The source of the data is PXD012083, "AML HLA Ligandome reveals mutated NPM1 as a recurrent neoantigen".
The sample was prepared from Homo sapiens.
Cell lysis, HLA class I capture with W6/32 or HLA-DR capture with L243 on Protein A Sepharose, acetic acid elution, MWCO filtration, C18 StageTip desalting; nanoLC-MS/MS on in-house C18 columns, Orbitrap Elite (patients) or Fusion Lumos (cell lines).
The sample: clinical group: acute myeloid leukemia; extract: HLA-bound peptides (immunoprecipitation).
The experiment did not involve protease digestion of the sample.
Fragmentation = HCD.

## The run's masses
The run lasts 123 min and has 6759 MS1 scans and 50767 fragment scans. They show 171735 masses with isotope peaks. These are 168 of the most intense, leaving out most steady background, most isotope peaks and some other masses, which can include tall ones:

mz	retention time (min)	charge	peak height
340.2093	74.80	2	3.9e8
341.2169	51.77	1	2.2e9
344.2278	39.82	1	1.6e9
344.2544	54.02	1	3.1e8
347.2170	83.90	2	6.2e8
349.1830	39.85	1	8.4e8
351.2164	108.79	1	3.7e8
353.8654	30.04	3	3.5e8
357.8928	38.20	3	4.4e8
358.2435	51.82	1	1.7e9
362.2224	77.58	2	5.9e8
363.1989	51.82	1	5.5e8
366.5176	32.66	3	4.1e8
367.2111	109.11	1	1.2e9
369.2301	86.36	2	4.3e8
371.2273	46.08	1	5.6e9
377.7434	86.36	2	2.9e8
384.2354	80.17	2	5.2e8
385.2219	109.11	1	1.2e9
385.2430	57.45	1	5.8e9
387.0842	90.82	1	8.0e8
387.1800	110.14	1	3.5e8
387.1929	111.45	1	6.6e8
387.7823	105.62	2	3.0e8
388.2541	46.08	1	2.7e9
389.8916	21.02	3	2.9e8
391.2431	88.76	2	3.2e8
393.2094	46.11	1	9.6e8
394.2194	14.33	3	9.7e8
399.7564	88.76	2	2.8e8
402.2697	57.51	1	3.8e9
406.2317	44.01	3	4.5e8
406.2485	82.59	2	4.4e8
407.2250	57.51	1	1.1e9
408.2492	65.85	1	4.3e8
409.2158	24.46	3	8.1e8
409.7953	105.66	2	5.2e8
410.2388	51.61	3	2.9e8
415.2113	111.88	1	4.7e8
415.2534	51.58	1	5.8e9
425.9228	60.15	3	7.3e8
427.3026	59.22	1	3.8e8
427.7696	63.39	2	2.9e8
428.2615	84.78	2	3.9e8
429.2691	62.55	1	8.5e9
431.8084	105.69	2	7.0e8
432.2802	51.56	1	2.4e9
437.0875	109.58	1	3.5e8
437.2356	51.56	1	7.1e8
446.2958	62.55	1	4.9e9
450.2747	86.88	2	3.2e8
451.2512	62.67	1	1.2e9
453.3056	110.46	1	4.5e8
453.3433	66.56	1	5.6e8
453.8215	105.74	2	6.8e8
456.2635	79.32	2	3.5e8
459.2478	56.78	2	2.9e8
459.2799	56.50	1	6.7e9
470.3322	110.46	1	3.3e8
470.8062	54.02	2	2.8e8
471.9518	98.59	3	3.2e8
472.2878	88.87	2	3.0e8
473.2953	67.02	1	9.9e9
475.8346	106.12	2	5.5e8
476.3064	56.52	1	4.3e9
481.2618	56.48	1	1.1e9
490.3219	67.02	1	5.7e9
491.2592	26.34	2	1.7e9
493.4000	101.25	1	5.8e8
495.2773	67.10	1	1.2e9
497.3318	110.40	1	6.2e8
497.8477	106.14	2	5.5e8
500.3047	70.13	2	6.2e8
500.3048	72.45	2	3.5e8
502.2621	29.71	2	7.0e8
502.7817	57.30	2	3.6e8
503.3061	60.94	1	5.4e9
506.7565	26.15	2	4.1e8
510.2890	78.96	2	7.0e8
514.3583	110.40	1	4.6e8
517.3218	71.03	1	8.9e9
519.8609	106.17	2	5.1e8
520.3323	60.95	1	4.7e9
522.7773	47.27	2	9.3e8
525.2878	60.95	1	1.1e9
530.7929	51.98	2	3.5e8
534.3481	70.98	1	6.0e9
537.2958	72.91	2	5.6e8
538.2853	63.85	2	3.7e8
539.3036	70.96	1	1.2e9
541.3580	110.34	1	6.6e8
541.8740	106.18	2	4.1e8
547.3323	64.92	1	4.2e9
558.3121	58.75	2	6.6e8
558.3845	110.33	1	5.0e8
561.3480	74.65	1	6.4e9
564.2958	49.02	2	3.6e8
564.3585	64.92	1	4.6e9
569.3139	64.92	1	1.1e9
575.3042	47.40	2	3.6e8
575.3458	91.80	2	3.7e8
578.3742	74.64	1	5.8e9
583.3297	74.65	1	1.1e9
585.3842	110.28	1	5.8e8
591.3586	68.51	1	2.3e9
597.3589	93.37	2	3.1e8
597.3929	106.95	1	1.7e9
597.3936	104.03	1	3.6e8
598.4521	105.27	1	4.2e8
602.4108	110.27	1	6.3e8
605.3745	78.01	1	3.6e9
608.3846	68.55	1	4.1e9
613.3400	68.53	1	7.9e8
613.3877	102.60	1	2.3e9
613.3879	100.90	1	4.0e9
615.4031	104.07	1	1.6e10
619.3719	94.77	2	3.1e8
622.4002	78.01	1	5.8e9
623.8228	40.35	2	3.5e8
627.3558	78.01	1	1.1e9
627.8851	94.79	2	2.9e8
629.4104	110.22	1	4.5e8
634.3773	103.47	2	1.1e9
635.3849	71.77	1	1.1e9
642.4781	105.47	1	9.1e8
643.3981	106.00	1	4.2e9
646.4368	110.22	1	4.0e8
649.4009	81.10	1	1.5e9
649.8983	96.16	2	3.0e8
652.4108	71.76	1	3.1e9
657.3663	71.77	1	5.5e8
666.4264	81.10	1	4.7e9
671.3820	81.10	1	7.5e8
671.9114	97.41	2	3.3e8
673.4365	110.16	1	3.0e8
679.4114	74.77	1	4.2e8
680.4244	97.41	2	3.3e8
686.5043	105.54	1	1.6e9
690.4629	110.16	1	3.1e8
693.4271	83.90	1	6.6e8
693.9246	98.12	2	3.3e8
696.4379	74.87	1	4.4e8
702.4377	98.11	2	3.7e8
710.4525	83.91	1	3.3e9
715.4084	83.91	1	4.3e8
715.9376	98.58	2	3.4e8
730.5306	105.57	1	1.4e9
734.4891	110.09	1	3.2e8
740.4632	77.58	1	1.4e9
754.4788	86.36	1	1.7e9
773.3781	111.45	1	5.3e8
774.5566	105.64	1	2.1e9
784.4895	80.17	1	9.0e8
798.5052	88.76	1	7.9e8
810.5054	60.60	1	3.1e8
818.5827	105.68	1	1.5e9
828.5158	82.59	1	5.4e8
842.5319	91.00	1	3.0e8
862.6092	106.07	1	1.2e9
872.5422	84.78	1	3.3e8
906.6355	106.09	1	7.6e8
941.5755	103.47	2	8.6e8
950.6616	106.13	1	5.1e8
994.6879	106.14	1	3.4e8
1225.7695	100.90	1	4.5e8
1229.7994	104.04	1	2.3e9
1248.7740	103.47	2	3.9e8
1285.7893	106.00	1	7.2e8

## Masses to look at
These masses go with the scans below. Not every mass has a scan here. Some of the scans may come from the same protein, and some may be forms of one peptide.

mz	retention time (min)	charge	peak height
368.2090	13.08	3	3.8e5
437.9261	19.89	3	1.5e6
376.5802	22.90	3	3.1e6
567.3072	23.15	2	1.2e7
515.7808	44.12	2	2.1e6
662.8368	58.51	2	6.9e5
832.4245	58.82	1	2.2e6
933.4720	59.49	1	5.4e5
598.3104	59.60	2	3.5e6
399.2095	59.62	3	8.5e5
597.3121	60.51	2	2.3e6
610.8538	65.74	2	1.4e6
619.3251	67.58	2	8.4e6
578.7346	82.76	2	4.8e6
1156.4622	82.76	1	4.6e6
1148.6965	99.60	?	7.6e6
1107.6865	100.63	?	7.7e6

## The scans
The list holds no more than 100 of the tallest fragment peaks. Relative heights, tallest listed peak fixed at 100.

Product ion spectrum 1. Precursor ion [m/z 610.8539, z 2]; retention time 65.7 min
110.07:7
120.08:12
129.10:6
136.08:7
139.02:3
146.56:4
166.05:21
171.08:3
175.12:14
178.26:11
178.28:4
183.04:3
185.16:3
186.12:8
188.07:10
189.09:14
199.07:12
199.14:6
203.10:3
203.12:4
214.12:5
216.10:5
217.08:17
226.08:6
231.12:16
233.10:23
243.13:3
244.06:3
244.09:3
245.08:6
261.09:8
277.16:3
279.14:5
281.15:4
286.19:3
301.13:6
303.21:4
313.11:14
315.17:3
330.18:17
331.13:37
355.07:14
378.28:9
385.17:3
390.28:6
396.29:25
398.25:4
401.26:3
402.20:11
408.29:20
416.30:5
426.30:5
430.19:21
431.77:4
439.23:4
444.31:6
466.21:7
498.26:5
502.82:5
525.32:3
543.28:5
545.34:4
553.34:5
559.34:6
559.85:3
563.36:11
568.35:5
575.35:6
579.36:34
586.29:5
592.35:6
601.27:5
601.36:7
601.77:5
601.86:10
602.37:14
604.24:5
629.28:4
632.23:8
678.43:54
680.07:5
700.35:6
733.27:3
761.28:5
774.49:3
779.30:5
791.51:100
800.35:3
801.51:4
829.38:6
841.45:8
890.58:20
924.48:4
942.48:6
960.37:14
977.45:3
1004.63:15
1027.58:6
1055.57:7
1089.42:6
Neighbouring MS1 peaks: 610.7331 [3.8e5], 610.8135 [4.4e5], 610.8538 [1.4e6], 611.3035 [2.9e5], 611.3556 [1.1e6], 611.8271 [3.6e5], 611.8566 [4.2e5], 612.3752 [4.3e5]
Suggested sequence: DTNVLVYIKR
Posterior probability: 99%
Fragment assignments: 136.08 (Imm-Y), 175.12 (y1), 186.12 (NV-CO internal), 189.09 (a2), 199.07 (b2-H2O), 214.12 (NV internal), 216.10 (TN internal), 217.08 (b2), 277.16 (YI internal), 286.19 (y2-NH3), 303.21 (y2), 313.11 (b3-H2O), 315.17 (TNV internal), 331.13 (b3), 402.20 (a4), 416.30 (y3), 430.19 (b4), 502.82 (y8^2), 543.28 (b5), 553.34 (y9^2), 579.36 (y4), 678.43 (y5), 774.49 (y6-NH3), 791.51 (y6), 890.58 (y7), 1004.63 (y8)

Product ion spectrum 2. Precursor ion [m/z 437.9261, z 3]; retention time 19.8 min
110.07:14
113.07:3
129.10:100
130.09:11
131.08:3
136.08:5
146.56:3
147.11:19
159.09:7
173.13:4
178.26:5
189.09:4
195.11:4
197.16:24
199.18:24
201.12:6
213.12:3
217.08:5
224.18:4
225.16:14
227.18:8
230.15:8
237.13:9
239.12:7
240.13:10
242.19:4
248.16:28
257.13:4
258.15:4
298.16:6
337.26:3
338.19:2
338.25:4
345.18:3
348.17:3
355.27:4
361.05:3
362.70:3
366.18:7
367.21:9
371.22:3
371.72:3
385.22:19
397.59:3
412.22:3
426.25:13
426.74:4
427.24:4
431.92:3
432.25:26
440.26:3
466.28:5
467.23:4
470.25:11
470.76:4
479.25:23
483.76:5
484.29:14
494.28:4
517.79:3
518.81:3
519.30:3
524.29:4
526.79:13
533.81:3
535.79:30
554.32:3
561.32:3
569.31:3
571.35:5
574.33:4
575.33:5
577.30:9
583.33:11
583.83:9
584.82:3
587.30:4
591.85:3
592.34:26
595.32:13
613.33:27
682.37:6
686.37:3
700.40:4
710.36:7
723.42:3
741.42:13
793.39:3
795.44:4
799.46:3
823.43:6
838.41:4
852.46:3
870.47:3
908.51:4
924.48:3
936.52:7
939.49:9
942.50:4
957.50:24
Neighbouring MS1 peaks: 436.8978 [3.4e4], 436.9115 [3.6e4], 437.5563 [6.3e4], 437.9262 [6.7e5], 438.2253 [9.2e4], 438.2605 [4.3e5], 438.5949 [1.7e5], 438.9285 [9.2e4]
Suggested sequence: KLLSEKEVHTK
Posterior probability: 99%
Fragment assignments: 110.07 (Imm-H), 129.10 (y1-H2O), 130.09 (y1-NH3), 147.11 (y1), 173.13 (LS-CO internal), 189.09 (SE-CO internal), 199.18 (LL-CO internal), 201.12 (LS internal), 217.08 (SE internal), 224.18 (b2-H2O), 225.16 (b2-NH3), 227.18 (LL internal), 230.15 (y2-H2O), 237.13 (VH internal), 239.12 (HT internal), 240.13 (EK-H2O internal), 242.19 (b2), 248.16 (y2), 258.15 (EK internal), 298.16 (y5-H2O^2), 337.26 (b3-H2O), 338.25 (b3-NH3), 348.17 (EVH-H2O internal), 355.27 (b3), 362.70 (y6-NH3^2), 366.18 (EVH internal), 367.21 (y3-H2O), 371.22 (y6^2), 385.22 (y3), 426.74 (y7-H2O^2), 431.92 (prec-H2O^3), 432.25 (prec-NH3^3), 466.28 (y4-H2O), 467.23 (EVHT internal), 470.25 (y8-H2O^2), 479.25 (y8^2), 484.29 (y4), 524.29 (b9-NH3^2), 526.79 (y9-H2O^2), 535.79 (y9^2), 554.32 (b5-NH3), 571.35 (b5), 574.33 (b10-H2O^2), 583.33 (b10^2), 583.83 (y10-NH3^2), 592.34 (y10^2), 595.32 (y5-H2O), 613.33 (y5), 723.42 (y6-H2O), 741.42 (y6), 852.46 (y7-H2O), 870.47 (y7), 939.49 (y8-H2O), 957.50 (y8)

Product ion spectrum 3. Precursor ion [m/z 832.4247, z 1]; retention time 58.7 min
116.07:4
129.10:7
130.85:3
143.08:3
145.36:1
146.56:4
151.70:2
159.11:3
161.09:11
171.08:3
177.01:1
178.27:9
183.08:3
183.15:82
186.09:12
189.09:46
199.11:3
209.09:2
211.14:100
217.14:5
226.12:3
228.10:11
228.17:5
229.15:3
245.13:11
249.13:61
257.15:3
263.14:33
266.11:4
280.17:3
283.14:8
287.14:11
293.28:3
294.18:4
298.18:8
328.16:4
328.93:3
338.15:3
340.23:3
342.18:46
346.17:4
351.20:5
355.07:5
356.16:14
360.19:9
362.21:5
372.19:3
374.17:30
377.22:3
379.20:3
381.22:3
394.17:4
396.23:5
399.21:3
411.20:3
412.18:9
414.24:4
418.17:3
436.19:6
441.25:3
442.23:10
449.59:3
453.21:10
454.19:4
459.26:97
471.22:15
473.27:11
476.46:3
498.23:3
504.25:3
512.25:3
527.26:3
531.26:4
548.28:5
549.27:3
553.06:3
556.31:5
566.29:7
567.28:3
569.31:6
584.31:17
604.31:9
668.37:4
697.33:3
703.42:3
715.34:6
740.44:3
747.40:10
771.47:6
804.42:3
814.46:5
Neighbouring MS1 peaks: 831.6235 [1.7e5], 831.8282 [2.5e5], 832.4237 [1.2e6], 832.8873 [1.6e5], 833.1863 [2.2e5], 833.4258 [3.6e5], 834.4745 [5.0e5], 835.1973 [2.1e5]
Suggested sequence: STGQPIMV
Posterior probability: 99%
Fragment assignments: 161.09 (a2), 189.09 (b2), 249.13 (y2), 283.14 (GQP internal), 287.14 (TGQ internal), 342.18 (PIM internal), 346.17 (a4), 356.16 (b4-H2O), 362.21 (y3), 374.17 (b4), 396.23 (GQPI internal), 441.25 (y4-H2O), 453.21 (b5-H2O), 454.19 (b5-NH3), 459.26 (y4), 471.22 (b5), 556.31 (a6), 566.29 (b6-H2O), 567.28 (b6-NH3), 584.31 (b6), 697.33 (b7-H2O), 715.34 (b7)

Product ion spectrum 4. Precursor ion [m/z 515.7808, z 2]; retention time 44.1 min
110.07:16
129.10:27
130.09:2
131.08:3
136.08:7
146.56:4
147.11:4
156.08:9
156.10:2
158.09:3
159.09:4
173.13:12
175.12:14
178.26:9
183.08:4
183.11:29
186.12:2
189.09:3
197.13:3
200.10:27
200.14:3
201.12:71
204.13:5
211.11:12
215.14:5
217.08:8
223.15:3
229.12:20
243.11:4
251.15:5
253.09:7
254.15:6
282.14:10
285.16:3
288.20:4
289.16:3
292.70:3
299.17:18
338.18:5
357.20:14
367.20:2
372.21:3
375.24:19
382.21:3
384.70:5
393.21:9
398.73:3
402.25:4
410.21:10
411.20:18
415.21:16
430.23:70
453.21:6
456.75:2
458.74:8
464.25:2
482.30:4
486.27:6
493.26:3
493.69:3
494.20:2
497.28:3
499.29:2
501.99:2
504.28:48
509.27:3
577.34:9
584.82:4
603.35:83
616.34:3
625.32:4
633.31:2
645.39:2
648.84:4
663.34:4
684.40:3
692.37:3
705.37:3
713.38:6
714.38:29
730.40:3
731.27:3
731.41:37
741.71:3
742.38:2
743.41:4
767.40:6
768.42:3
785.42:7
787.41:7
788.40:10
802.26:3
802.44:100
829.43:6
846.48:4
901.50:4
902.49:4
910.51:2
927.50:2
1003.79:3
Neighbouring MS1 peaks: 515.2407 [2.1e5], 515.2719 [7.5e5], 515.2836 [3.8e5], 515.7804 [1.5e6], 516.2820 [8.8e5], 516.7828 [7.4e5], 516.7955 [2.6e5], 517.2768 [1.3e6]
Suggested sequence: EVAQVESLR
Posterior probability: 99%
Fragment assignments: 158.09 (y1-NH3), 175.12 (y1), 189.09 (ES-CO internal), 200.10 (AQ internal), 201.12 (a2), 211.11 (b2-H2O), 217.08 (ES internal), 229.12 (b2), 282.14 (b3-H2O), 288.20 (y2), 299.17 (VAQ internal), 357.20 (y6-H2O^2), 375.24 (y3), 393.21 (y7-NH3^2), 410.21 (b4-H2O), 486.27 (y4-H2O), 504.28 (y4), 509.27 (b5-H2O), 603.35 (y5), 714.38 (y6-NH3), 731.41 (y6), 785.42 (y7-NH3), 802.44 (y7)

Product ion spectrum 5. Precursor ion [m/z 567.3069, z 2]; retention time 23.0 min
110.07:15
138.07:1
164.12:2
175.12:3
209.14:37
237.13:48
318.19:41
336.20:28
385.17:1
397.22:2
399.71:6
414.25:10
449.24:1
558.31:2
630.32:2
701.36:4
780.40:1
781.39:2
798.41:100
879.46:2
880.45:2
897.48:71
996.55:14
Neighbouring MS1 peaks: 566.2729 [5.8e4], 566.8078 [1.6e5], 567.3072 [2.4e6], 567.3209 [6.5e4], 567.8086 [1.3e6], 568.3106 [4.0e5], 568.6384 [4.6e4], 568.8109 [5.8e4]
Suggested sequence: HVVPASEPAAR
Posterior probability: 99%
Fragment assignments: 110.07 (Imm-H), 175.12 (y1), 209.14 (a2), 237.13 (b2), 318.19 (b3-H2O), 336.20 (b3), 385.17 (PASE internal), 397.22 (y4-NH3), 399.71 (y8^2), 414.25 (y4), 449.24 (y9^2), 630.32 (y6), 701.36 (y7), 780.40 (y8-H2O), 781.39 (y8-NH3), 798.41 (y8), 879.46 (y9-H2O), 880.45 (y9-NH3), 897.48 (y9), 996.55 (y10)

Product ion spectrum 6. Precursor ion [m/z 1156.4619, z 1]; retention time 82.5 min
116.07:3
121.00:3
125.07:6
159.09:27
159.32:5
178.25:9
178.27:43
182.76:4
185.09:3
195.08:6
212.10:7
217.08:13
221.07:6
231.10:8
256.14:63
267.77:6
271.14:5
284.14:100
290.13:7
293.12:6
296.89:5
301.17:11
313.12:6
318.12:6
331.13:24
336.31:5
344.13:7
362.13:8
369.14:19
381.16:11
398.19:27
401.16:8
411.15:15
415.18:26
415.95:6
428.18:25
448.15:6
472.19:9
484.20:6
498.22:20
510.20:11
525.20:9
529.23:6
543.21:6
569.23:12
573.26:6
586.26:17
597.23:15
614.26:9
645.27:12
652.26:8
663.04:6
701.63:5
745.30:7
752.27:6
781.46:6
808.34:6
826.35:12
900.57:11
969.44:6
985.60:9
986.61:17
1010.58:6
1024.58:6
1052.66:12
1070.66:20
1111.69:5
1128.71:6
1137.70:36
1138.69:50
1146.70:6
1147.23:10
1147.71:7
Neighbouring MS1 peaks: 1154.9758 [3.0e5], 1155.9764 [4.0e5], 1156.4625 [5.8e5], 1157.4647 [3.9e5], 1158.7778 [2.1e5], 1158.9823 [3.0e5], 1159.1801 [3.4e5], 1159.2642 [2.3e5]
Suggested sequence: SENPWMTEY
Posterior probability: 99%
Fragment assignments: 159.09 (Imm-W), 217.08 (b2), 331.13 (b3), 411.15 (b4-NH3), 428.18 (b4), 525.20 (y4-H2O), 543.21 (y4), 586.26 (a5), 597.23 (b5-NH3), 614.26 (b5), 745.30 (b6), 808.34 (y6-H2O), 826.35 (y6)

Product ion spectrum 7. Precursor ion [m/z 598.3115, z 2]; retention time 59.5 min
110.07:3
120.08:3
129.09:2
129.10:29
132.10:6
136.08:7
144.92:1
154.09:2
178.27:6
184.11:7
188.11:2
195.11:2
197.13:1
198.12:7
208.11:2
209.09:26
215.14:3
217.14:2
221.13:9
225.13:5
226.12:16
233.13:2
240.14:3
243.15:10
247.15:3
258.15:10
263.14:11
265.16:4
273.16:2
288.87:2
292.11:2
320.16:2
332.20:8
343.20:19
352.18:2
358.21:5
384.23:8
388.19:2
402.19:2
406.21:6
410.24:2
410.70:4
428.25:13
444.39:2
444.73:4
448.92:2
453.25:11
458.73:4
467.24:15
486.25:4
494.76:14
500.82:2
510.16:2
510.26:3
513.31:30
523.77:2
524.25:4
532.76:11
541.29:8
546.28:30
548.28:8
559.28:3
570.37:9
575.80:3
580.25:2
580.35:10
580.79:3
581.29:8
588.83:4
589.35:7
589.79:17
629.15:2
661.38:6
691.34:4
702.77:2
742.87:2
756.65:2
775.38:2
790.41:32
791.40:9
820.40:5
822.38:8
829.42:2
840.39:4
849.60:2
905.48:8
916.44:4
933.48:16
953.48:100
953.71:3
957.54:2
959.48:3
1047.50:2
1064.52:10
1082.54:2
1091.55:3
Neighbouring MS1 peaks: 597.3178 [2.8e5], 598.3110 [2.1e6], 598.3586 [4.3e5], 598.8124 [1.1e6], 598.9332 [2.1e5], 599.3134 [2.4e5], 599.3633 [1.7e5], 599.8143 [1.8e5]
Suggested sequence: NKYERELML
Posterior probability: 99%
Fragment assignments: 132.10 (y1), 136.08 (Imm-Y), 225.13 (b2-H2O), 226.12 (b2-NH3), 243.15 (b2), 263.14 (y2), 402.19 (b6-NH3^2), 406.21 (b3), 410.70 (b6^2), 458.73 (b7-NH3^2), 467.24 (b7^2), 524.25 (b8-NH3^2), 532.76 (b8^2), 541.29 (y8^2), 589.79 (prec-NH3^2), 661.38 (y5), 691.34 (b5), 790.41 (y6), 820.40 (b6), 905.48 (a7), 916.44 (b7-NH3), 933.48 (b7), 953.48 (y7), 1047.50 (b8-NH3), 1064.52 (b8)

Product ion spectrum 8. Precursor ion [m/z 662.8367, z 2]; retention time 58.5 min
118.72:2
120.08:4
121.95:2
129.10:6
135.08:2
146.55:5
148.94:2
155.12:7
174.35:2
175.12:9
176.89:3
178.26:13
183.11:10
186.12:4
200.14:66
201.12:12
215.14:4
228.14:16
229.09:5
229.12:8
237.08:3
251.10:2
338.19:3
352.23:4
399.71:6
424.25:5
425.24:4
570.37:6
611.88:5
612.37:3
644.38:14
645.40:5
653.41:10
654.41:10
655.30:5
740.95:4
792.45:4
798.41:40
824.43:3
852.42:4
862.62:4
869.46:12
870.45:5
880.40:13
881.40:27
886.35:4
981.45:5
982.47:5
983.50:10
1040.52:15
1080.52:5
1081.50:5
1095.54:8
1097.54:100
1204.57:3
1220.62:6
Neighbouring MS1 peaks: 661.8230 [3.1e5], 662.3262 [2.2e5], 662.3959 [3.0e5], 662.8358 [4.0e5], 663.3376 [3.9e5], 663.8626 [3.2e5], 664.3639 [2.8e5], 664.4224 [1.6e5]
Suggested sequence: NIGGNAPSYIYR
Posterior probability: 99%
Fragment assignments: 175.12 (y1), 200.14 (a2), 228.14 (b2), 229.09 (GGN internal), 338.19 (y2), 399.71 (y6^2), 798.41 (y6), 852.42 (y7-NH3), 869.46 (y7), 983.50 (y8), 1040.52 (y9), 1080.52 (y10-NH3), 1097.54 (y10)

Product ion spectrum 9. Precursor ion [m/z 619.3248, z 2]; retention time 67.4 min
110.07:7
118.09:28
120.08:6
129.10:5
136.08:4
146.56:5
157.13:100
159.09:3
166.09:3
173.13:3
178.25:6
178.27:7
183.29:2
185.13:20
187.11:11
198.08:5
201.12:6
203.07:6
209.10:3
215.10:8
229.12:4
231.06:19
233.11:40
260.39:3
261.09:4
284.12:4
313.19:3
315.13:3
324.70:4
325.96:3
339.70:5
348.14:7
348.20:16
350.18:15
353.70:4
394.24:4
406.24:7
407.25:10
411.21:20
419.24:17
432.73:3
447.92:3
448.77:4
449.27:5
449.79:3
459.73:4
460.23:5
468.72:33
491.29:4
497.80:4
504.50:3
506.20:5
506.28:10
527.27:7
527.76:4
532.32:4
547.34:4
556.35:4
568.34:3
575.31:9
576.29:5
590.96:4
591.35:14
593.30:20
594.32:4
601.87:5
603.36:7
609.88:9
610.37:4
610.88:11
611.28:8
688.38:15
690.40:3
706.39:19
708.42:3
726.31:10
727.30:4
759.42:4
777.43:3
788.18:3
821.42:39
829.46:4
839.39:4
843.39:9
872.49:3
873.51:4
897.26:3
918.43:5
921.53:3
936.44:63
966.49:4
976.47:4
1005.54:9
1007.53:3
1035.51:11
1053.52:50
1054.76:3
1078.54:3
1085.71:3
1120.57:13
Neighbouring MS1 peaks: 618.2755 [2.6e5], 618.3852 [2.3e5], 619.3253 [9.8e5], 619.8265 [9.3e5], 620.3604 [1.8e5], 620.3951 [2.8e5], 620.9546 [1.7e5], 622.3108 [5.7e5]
Suggested sequence: AIPLHASSLDDV
Posterior probability: 99%
Fragment assignments: 110.07 (Imm-H), 118.09 (y1), 157.13 (a2), 185.13 (b2), 215.10 (y2-H2O), 233.11 (y2), 348.14 (y3), 348.20 (PLH internal), 419.24 (PLHA internal), 506.28 (PLHAS internal), 527.27 (y10^2), 532.32 (b5), 593.30 (PLHASS internal), 603.36 (b6), 690.40 (b7), 759.42 (b8-H2O), 777.43 (b8), 843.39 (y8), 872.49 (b9-H2O), 1005.54 (b10), 1035.51 (y10-H2O), 1053.52 (y10), 1120.57 (b11)

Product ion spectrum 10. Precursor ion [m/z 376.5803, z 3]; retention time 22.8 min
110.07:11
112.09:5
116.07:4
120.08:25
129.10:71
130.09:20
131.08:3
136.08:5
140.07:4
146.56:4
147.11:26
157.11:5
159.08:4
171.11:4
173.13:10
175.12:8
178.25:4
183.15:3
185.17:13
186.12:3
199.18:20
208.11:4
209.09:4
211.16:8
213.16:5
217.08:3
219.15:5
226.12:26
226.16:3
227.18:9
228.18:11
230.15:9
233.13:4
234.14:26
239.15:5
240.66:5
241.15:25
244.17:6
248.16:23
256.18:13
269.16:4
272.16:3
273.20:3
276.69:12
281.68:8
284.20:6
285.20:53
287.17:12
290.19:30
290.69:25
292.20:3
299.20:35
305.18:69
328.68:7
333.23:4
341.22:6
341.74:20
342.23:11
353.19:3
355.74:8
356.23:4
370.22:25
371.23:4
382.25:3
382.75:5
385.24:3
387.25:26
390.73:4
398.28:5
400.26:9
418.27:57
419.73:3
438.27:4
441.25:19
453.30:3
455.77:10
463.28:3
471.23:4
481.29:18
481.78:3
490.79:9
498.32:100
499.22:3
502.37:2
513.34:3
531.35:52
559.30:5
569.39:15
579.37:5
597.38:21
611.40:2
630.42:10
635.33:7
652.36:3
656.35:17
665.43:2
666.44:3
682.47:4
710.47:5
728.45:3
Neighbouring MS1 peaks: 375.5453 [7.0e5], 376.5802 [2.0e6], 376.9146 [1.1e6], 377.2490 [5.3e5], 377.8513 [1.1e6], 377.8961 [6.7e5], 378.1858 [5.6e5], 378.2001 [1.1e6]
Suggested sequence: RVNKVIIGTK
Posterior probability: 99%
Fragment assignments: 112.09 (Imm-R-NH3), 116.07 (y2-NH3^2), 120.08 (b2-NH3^2), 129.10 (y1-H2O), 130.09 (y1-NH3), 131.08 (GT-CO internal), 147.11 (y1), 159.08 (GT internal), 171.11 (IG internal), 185.17 (VI-CO internal), 199.18 (II-CO internal), 213.16 (VI internal), 227.18 (II internal), 228.18 (a2), 230.15 (y2-H2O), 239.15 (b2-NH3), 240.66 (b4-H2O^2), 241.15 (b4-NH3^2), 248.16 (y2), 256.18 (b2), 272.16 (IGT internal), 284.20 (IIG internal), 287.17 (y3-H2O), 290.19 (b5-H2O^2), 290.69 (b5-NH3^2), 299.20 (b5^2), 305.18 (y3), 353.19 (b3-NH3), 355.74 (b6^2), 370.22 (b3), 385.24 (IIGT internal), 400.26 (y4-H2O), 418.27 (y4), 481.29 (b4-NH3), 498.32 (b4), 513.34 (y5-H2O), 531.35 (y5), 569.39 (a5), 579.37 (b5-H2O), 597.38 (b5), 630.42 (y6), 682.47 (a6), 710.47 (b6)

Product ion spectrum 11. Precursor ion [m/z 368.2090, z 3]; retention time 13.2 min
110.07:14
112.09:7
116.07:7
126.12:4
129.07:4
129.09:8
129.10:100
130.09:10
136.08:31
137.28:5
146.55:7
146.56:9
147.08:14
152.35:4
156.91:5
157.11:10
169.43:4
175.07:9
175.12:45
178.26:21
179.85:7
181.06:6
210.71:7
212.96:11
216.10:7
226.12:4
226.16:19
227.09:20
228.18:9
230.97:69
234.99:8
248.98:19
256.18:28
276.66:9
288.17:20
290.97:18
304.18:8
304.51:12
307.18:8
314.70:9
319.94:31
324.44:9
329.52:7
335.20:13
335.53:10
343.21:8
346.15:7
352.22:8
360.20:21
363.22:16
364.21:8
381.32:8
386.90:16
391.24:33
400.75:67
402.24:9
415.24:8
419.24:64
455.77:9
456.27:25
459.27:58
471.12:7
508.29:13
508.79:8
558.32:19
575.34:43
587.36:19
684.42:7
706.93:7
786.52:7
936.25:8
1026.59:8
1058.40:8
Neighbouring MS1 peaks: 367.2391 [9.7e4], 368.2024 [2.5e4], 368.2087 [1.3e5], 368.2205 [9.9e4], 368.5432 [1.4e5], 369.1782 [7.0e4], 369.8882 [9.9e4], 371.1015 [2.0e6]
Suggested sequence: SSQPKPFRR
Posterior probability: 99%
Fragment assignments: 112.09 (Imm-R-NH3), 147.08 (a2), 157.11 (y1-H2O), 175.07 (b2), 175.12 (y1), 288.17 (y4^2), 352.22 (y5^2), 400.75 (y6^2), 456.27 (y7-NH3^2), 508.29 (y8^2), 558.32 (y4-NH3), 575.34 (y4)

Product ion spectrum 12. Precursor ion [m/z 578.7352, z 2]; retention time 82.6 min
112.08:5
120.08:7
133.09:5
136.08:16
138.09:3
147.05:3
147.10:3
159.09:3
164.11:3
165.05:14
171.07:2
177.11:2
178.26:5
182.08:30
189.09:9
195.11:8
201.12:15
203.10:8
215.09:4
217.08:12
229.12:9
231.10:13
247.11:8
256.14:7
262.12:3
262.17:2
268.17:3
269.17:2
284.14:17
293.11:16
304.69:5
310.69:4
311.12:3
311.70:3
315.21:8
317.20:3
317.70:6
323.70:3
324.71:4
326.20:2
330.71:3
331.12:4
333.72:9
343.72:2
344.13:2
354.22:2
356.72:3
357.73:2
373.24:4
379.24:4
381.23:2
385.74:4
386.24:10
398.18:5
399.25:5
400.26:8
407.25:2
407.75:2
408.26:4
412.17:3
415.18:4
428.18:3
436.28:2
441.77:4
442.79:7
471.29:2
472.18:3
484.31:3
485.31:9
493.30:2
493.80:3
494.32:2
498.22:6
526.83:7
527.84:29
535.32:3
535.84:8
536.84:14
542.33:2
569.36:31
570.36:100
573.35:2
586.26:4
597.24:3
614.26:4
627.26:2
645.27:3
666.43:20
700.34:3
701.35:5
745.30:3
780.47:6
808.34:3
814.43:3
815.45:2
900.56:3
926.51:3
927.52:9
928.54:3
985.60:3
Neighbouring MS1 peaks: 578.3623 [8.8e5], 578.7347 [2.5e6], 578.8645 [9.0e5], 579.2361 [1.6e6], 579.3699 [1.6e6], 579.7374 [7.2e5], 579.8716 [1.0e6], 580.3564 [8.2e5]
Same neutral mass as scan 6, at another charge and at about the same time. Recurring here: that scan's b2, b3, b4, b5 and b6.
Suggested sequence: SENPWMTEY
Posterior probability: 99%
Fragment assignments: 136.08 (Imm-Y), 159.09 (Imm-W), 182.08 (y1), 189.09 (a2), 217.08 (b2), 293.11 (y2-H2O), 311.12 (y2), 331.12 (b3), 412.17 (y3), 428.18 (b4), 586.26 (a5), 597.24 (b5-NH3), 614.26 (b5), 745.30 (b6), 808.34 (y6-H2O)

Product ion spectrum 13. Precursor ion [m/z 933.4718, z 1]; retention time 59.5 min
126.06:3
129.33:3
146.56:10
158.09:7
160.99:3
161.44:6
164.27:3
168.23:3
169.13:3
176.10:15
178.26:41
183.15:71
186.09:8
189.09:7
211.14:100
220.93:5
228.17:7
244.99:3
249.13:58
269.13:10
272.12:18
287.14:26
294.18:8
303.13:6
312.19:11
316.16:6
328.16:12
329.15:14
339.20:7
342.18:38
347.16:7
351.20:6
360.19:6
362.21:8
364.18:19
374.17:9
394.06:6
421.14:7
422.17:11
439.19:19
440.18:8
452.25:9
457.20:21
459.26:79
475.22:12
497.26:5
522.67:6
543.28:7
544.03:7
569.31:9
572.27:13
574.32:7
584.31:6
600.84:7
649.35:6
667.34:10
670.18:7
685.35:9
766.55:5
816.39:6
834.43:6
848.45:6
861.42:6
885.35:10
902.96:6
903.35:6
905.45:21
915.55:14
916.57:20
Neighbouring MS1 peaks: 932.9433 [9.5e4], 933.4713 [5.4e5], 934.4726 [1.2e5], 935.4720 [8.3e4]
Relative to scan 3, the neutral mass is about 101.05 Da heavier. Recurring here: that scan's y2, y3 and y4. Moved by the same mass: scan 3's b4 to 475.22 (b5 here), b5 to 572.27 (b6 here), b6 to 685.35 (b7 here), b7 to 816.39 (b8 here).
Suggested sequence: TSTGQPIMV
Posterior probability: 99%
Fragment assignments: 189.09 (b2), 249.13 (y2), 269.13 (TGQ-H2O internal), 287.14 (TGQ internal), 329.15 (b4-H2O), 339.20 (QPI internal), 342.18 (PIM internal), 347.16 (b4), 362.21 (y3), 374.17 (STGQ internal), 457.20 (b5-H2O), 459.26 (y4), 475.22 (b5), 572.27 (b6), 667.34 (b7-H2O), 685.35 (b7), 816.39 (b8)

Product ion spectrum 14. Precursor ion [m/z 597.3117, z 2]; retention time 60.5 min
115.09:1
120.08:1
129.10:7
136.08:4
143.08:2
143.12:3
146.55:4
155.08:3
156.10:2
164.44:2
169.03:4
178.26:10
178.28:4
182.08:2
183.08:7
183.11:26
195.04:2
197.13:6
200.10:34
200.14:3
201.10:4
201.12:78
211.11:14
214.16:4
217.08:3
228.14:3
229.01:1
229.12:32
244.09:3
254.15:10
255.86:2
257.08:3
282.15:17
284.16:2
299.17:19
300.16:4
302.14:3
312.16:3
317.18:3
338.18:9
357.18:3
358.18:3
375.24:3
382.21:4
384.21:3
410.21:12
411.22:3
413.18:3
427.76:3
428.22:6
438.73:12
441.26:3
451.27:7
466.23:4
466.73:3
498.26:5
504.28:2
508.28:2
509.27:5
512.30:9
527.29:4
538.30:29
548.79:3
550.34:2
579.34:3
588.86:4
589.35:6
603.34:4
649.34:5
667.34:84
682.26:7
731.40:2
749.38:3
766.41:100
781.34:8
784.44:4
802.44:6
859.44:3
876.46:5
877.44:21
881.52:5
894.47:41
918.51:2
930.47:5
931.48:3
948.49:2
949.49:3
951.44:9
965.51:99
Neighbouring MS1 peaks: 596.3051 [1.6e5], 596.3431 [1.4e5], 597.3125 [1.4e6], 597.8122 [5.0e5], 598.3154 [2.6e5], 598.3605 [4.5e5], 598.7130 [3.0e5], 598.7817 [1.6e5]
Against scan 4, this peptide measures about 163.06 Da heavier. Recurring here: scan 4's b2. Shifted by that mass: that scan's y1 to 338.18 (y2 here), y2 to 451.27 (y3 here), y3 to 538.30 (y4 here), y4 to 667.34 (y5 here), y5 to 766.41 (y6 here).
Suggested sequence: EVAQVESLRY
Posterior probability: 99%
Fragment assignments: 136.08 (Imm-Y), 182.08 (y1), 200.10 (AQ internal), 200.14 (QV-CO internal), 201.12 (a2), 211.11 (b2-H2O), 217.08 (ES internal), 228.14 (QV internal), 229.12 (b2), 282.15 (b3-H2O), 299.17 (VAQ internal), 300.16 (b3), 338.18 (y2), 357.18 (QVE internal), 410.21 (b4-H2O), 428.22 (b4), 438.73 (y7-H2O^2), 451.27 (y3), 498.26 (b9-NH3^2), 509.27 (b5-H2O), 527.29 (b5), 538.30 (y4), 649.34 (y5-H2O), 667.34 (y5), 749.38 (y6-NH3), 766.41 (y6), 876.46 (y7-H2O), 877.44 (y7-NH3), 894.47 (y7), 948.49 (y8-NH3), 949.49 (y8-NH3 13C), 965.51 (y8)

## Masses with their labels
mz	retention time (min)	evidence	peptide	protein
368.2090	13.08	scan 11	SSQPKPFRR	TPR
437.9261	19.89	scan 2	KLLSEKEVHTK	TPR
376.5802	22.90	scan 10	RVNKVIIGTK	EIF2B2
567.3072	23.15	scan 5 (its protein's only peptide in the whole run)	HVVPASEPAAR	NKD2 (rests on one peptide)
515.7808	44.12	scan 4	EVAQVESLR	TPR
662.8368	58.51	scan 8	NIGGNAPSYIYR	EIF2B2
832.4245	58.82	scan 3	STGQPIMV	NFYA
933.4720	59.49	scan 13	TSTGQPIMV	NFYA
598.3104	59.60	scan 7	NKYERELML	TPR
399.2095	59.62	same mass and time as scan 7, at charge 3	NKYERELML	TPR
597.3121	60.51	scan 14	EVAQVESLRY	TPR
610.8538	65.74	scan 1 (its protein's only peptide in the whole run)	DTNVLVYIKR	ST7 (or a close relative) (rests on one peptide)
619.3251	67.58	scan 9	AIPLHASSLDDV	TPR
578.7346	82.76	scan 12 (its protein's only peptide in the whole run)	SENPWMTEY	CCSAP (rests on one peptide)
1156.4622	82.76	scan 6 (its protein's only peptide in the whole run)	SENPWMTEY	CCSAP (rests on one peptide)
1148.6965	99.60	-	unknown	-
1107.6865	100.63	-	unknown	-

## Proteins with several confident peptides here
- Scans 2, 4, 7, 9, 11 and 14: 6 peptides of Nucleoprotein TPR (TPR, P12270). These scans cover residues 625-636, 1080-1088, 1215-1224, 1356-1366 and 2317-2325 of its 2363 residues.
- Scans 3 and 13: 2 peptides of Nuclear transcription factor Y subunit alpha (NFYA, P23511). These scans cover residues 71-79 of its 347 residues.
- Scans 8 and 10: 2 peptides of Translation initiation factor eIF2B subunit beta (EIF2B2, P49770). These scans cover residues 228-237 and 327-338 of its 351 residues.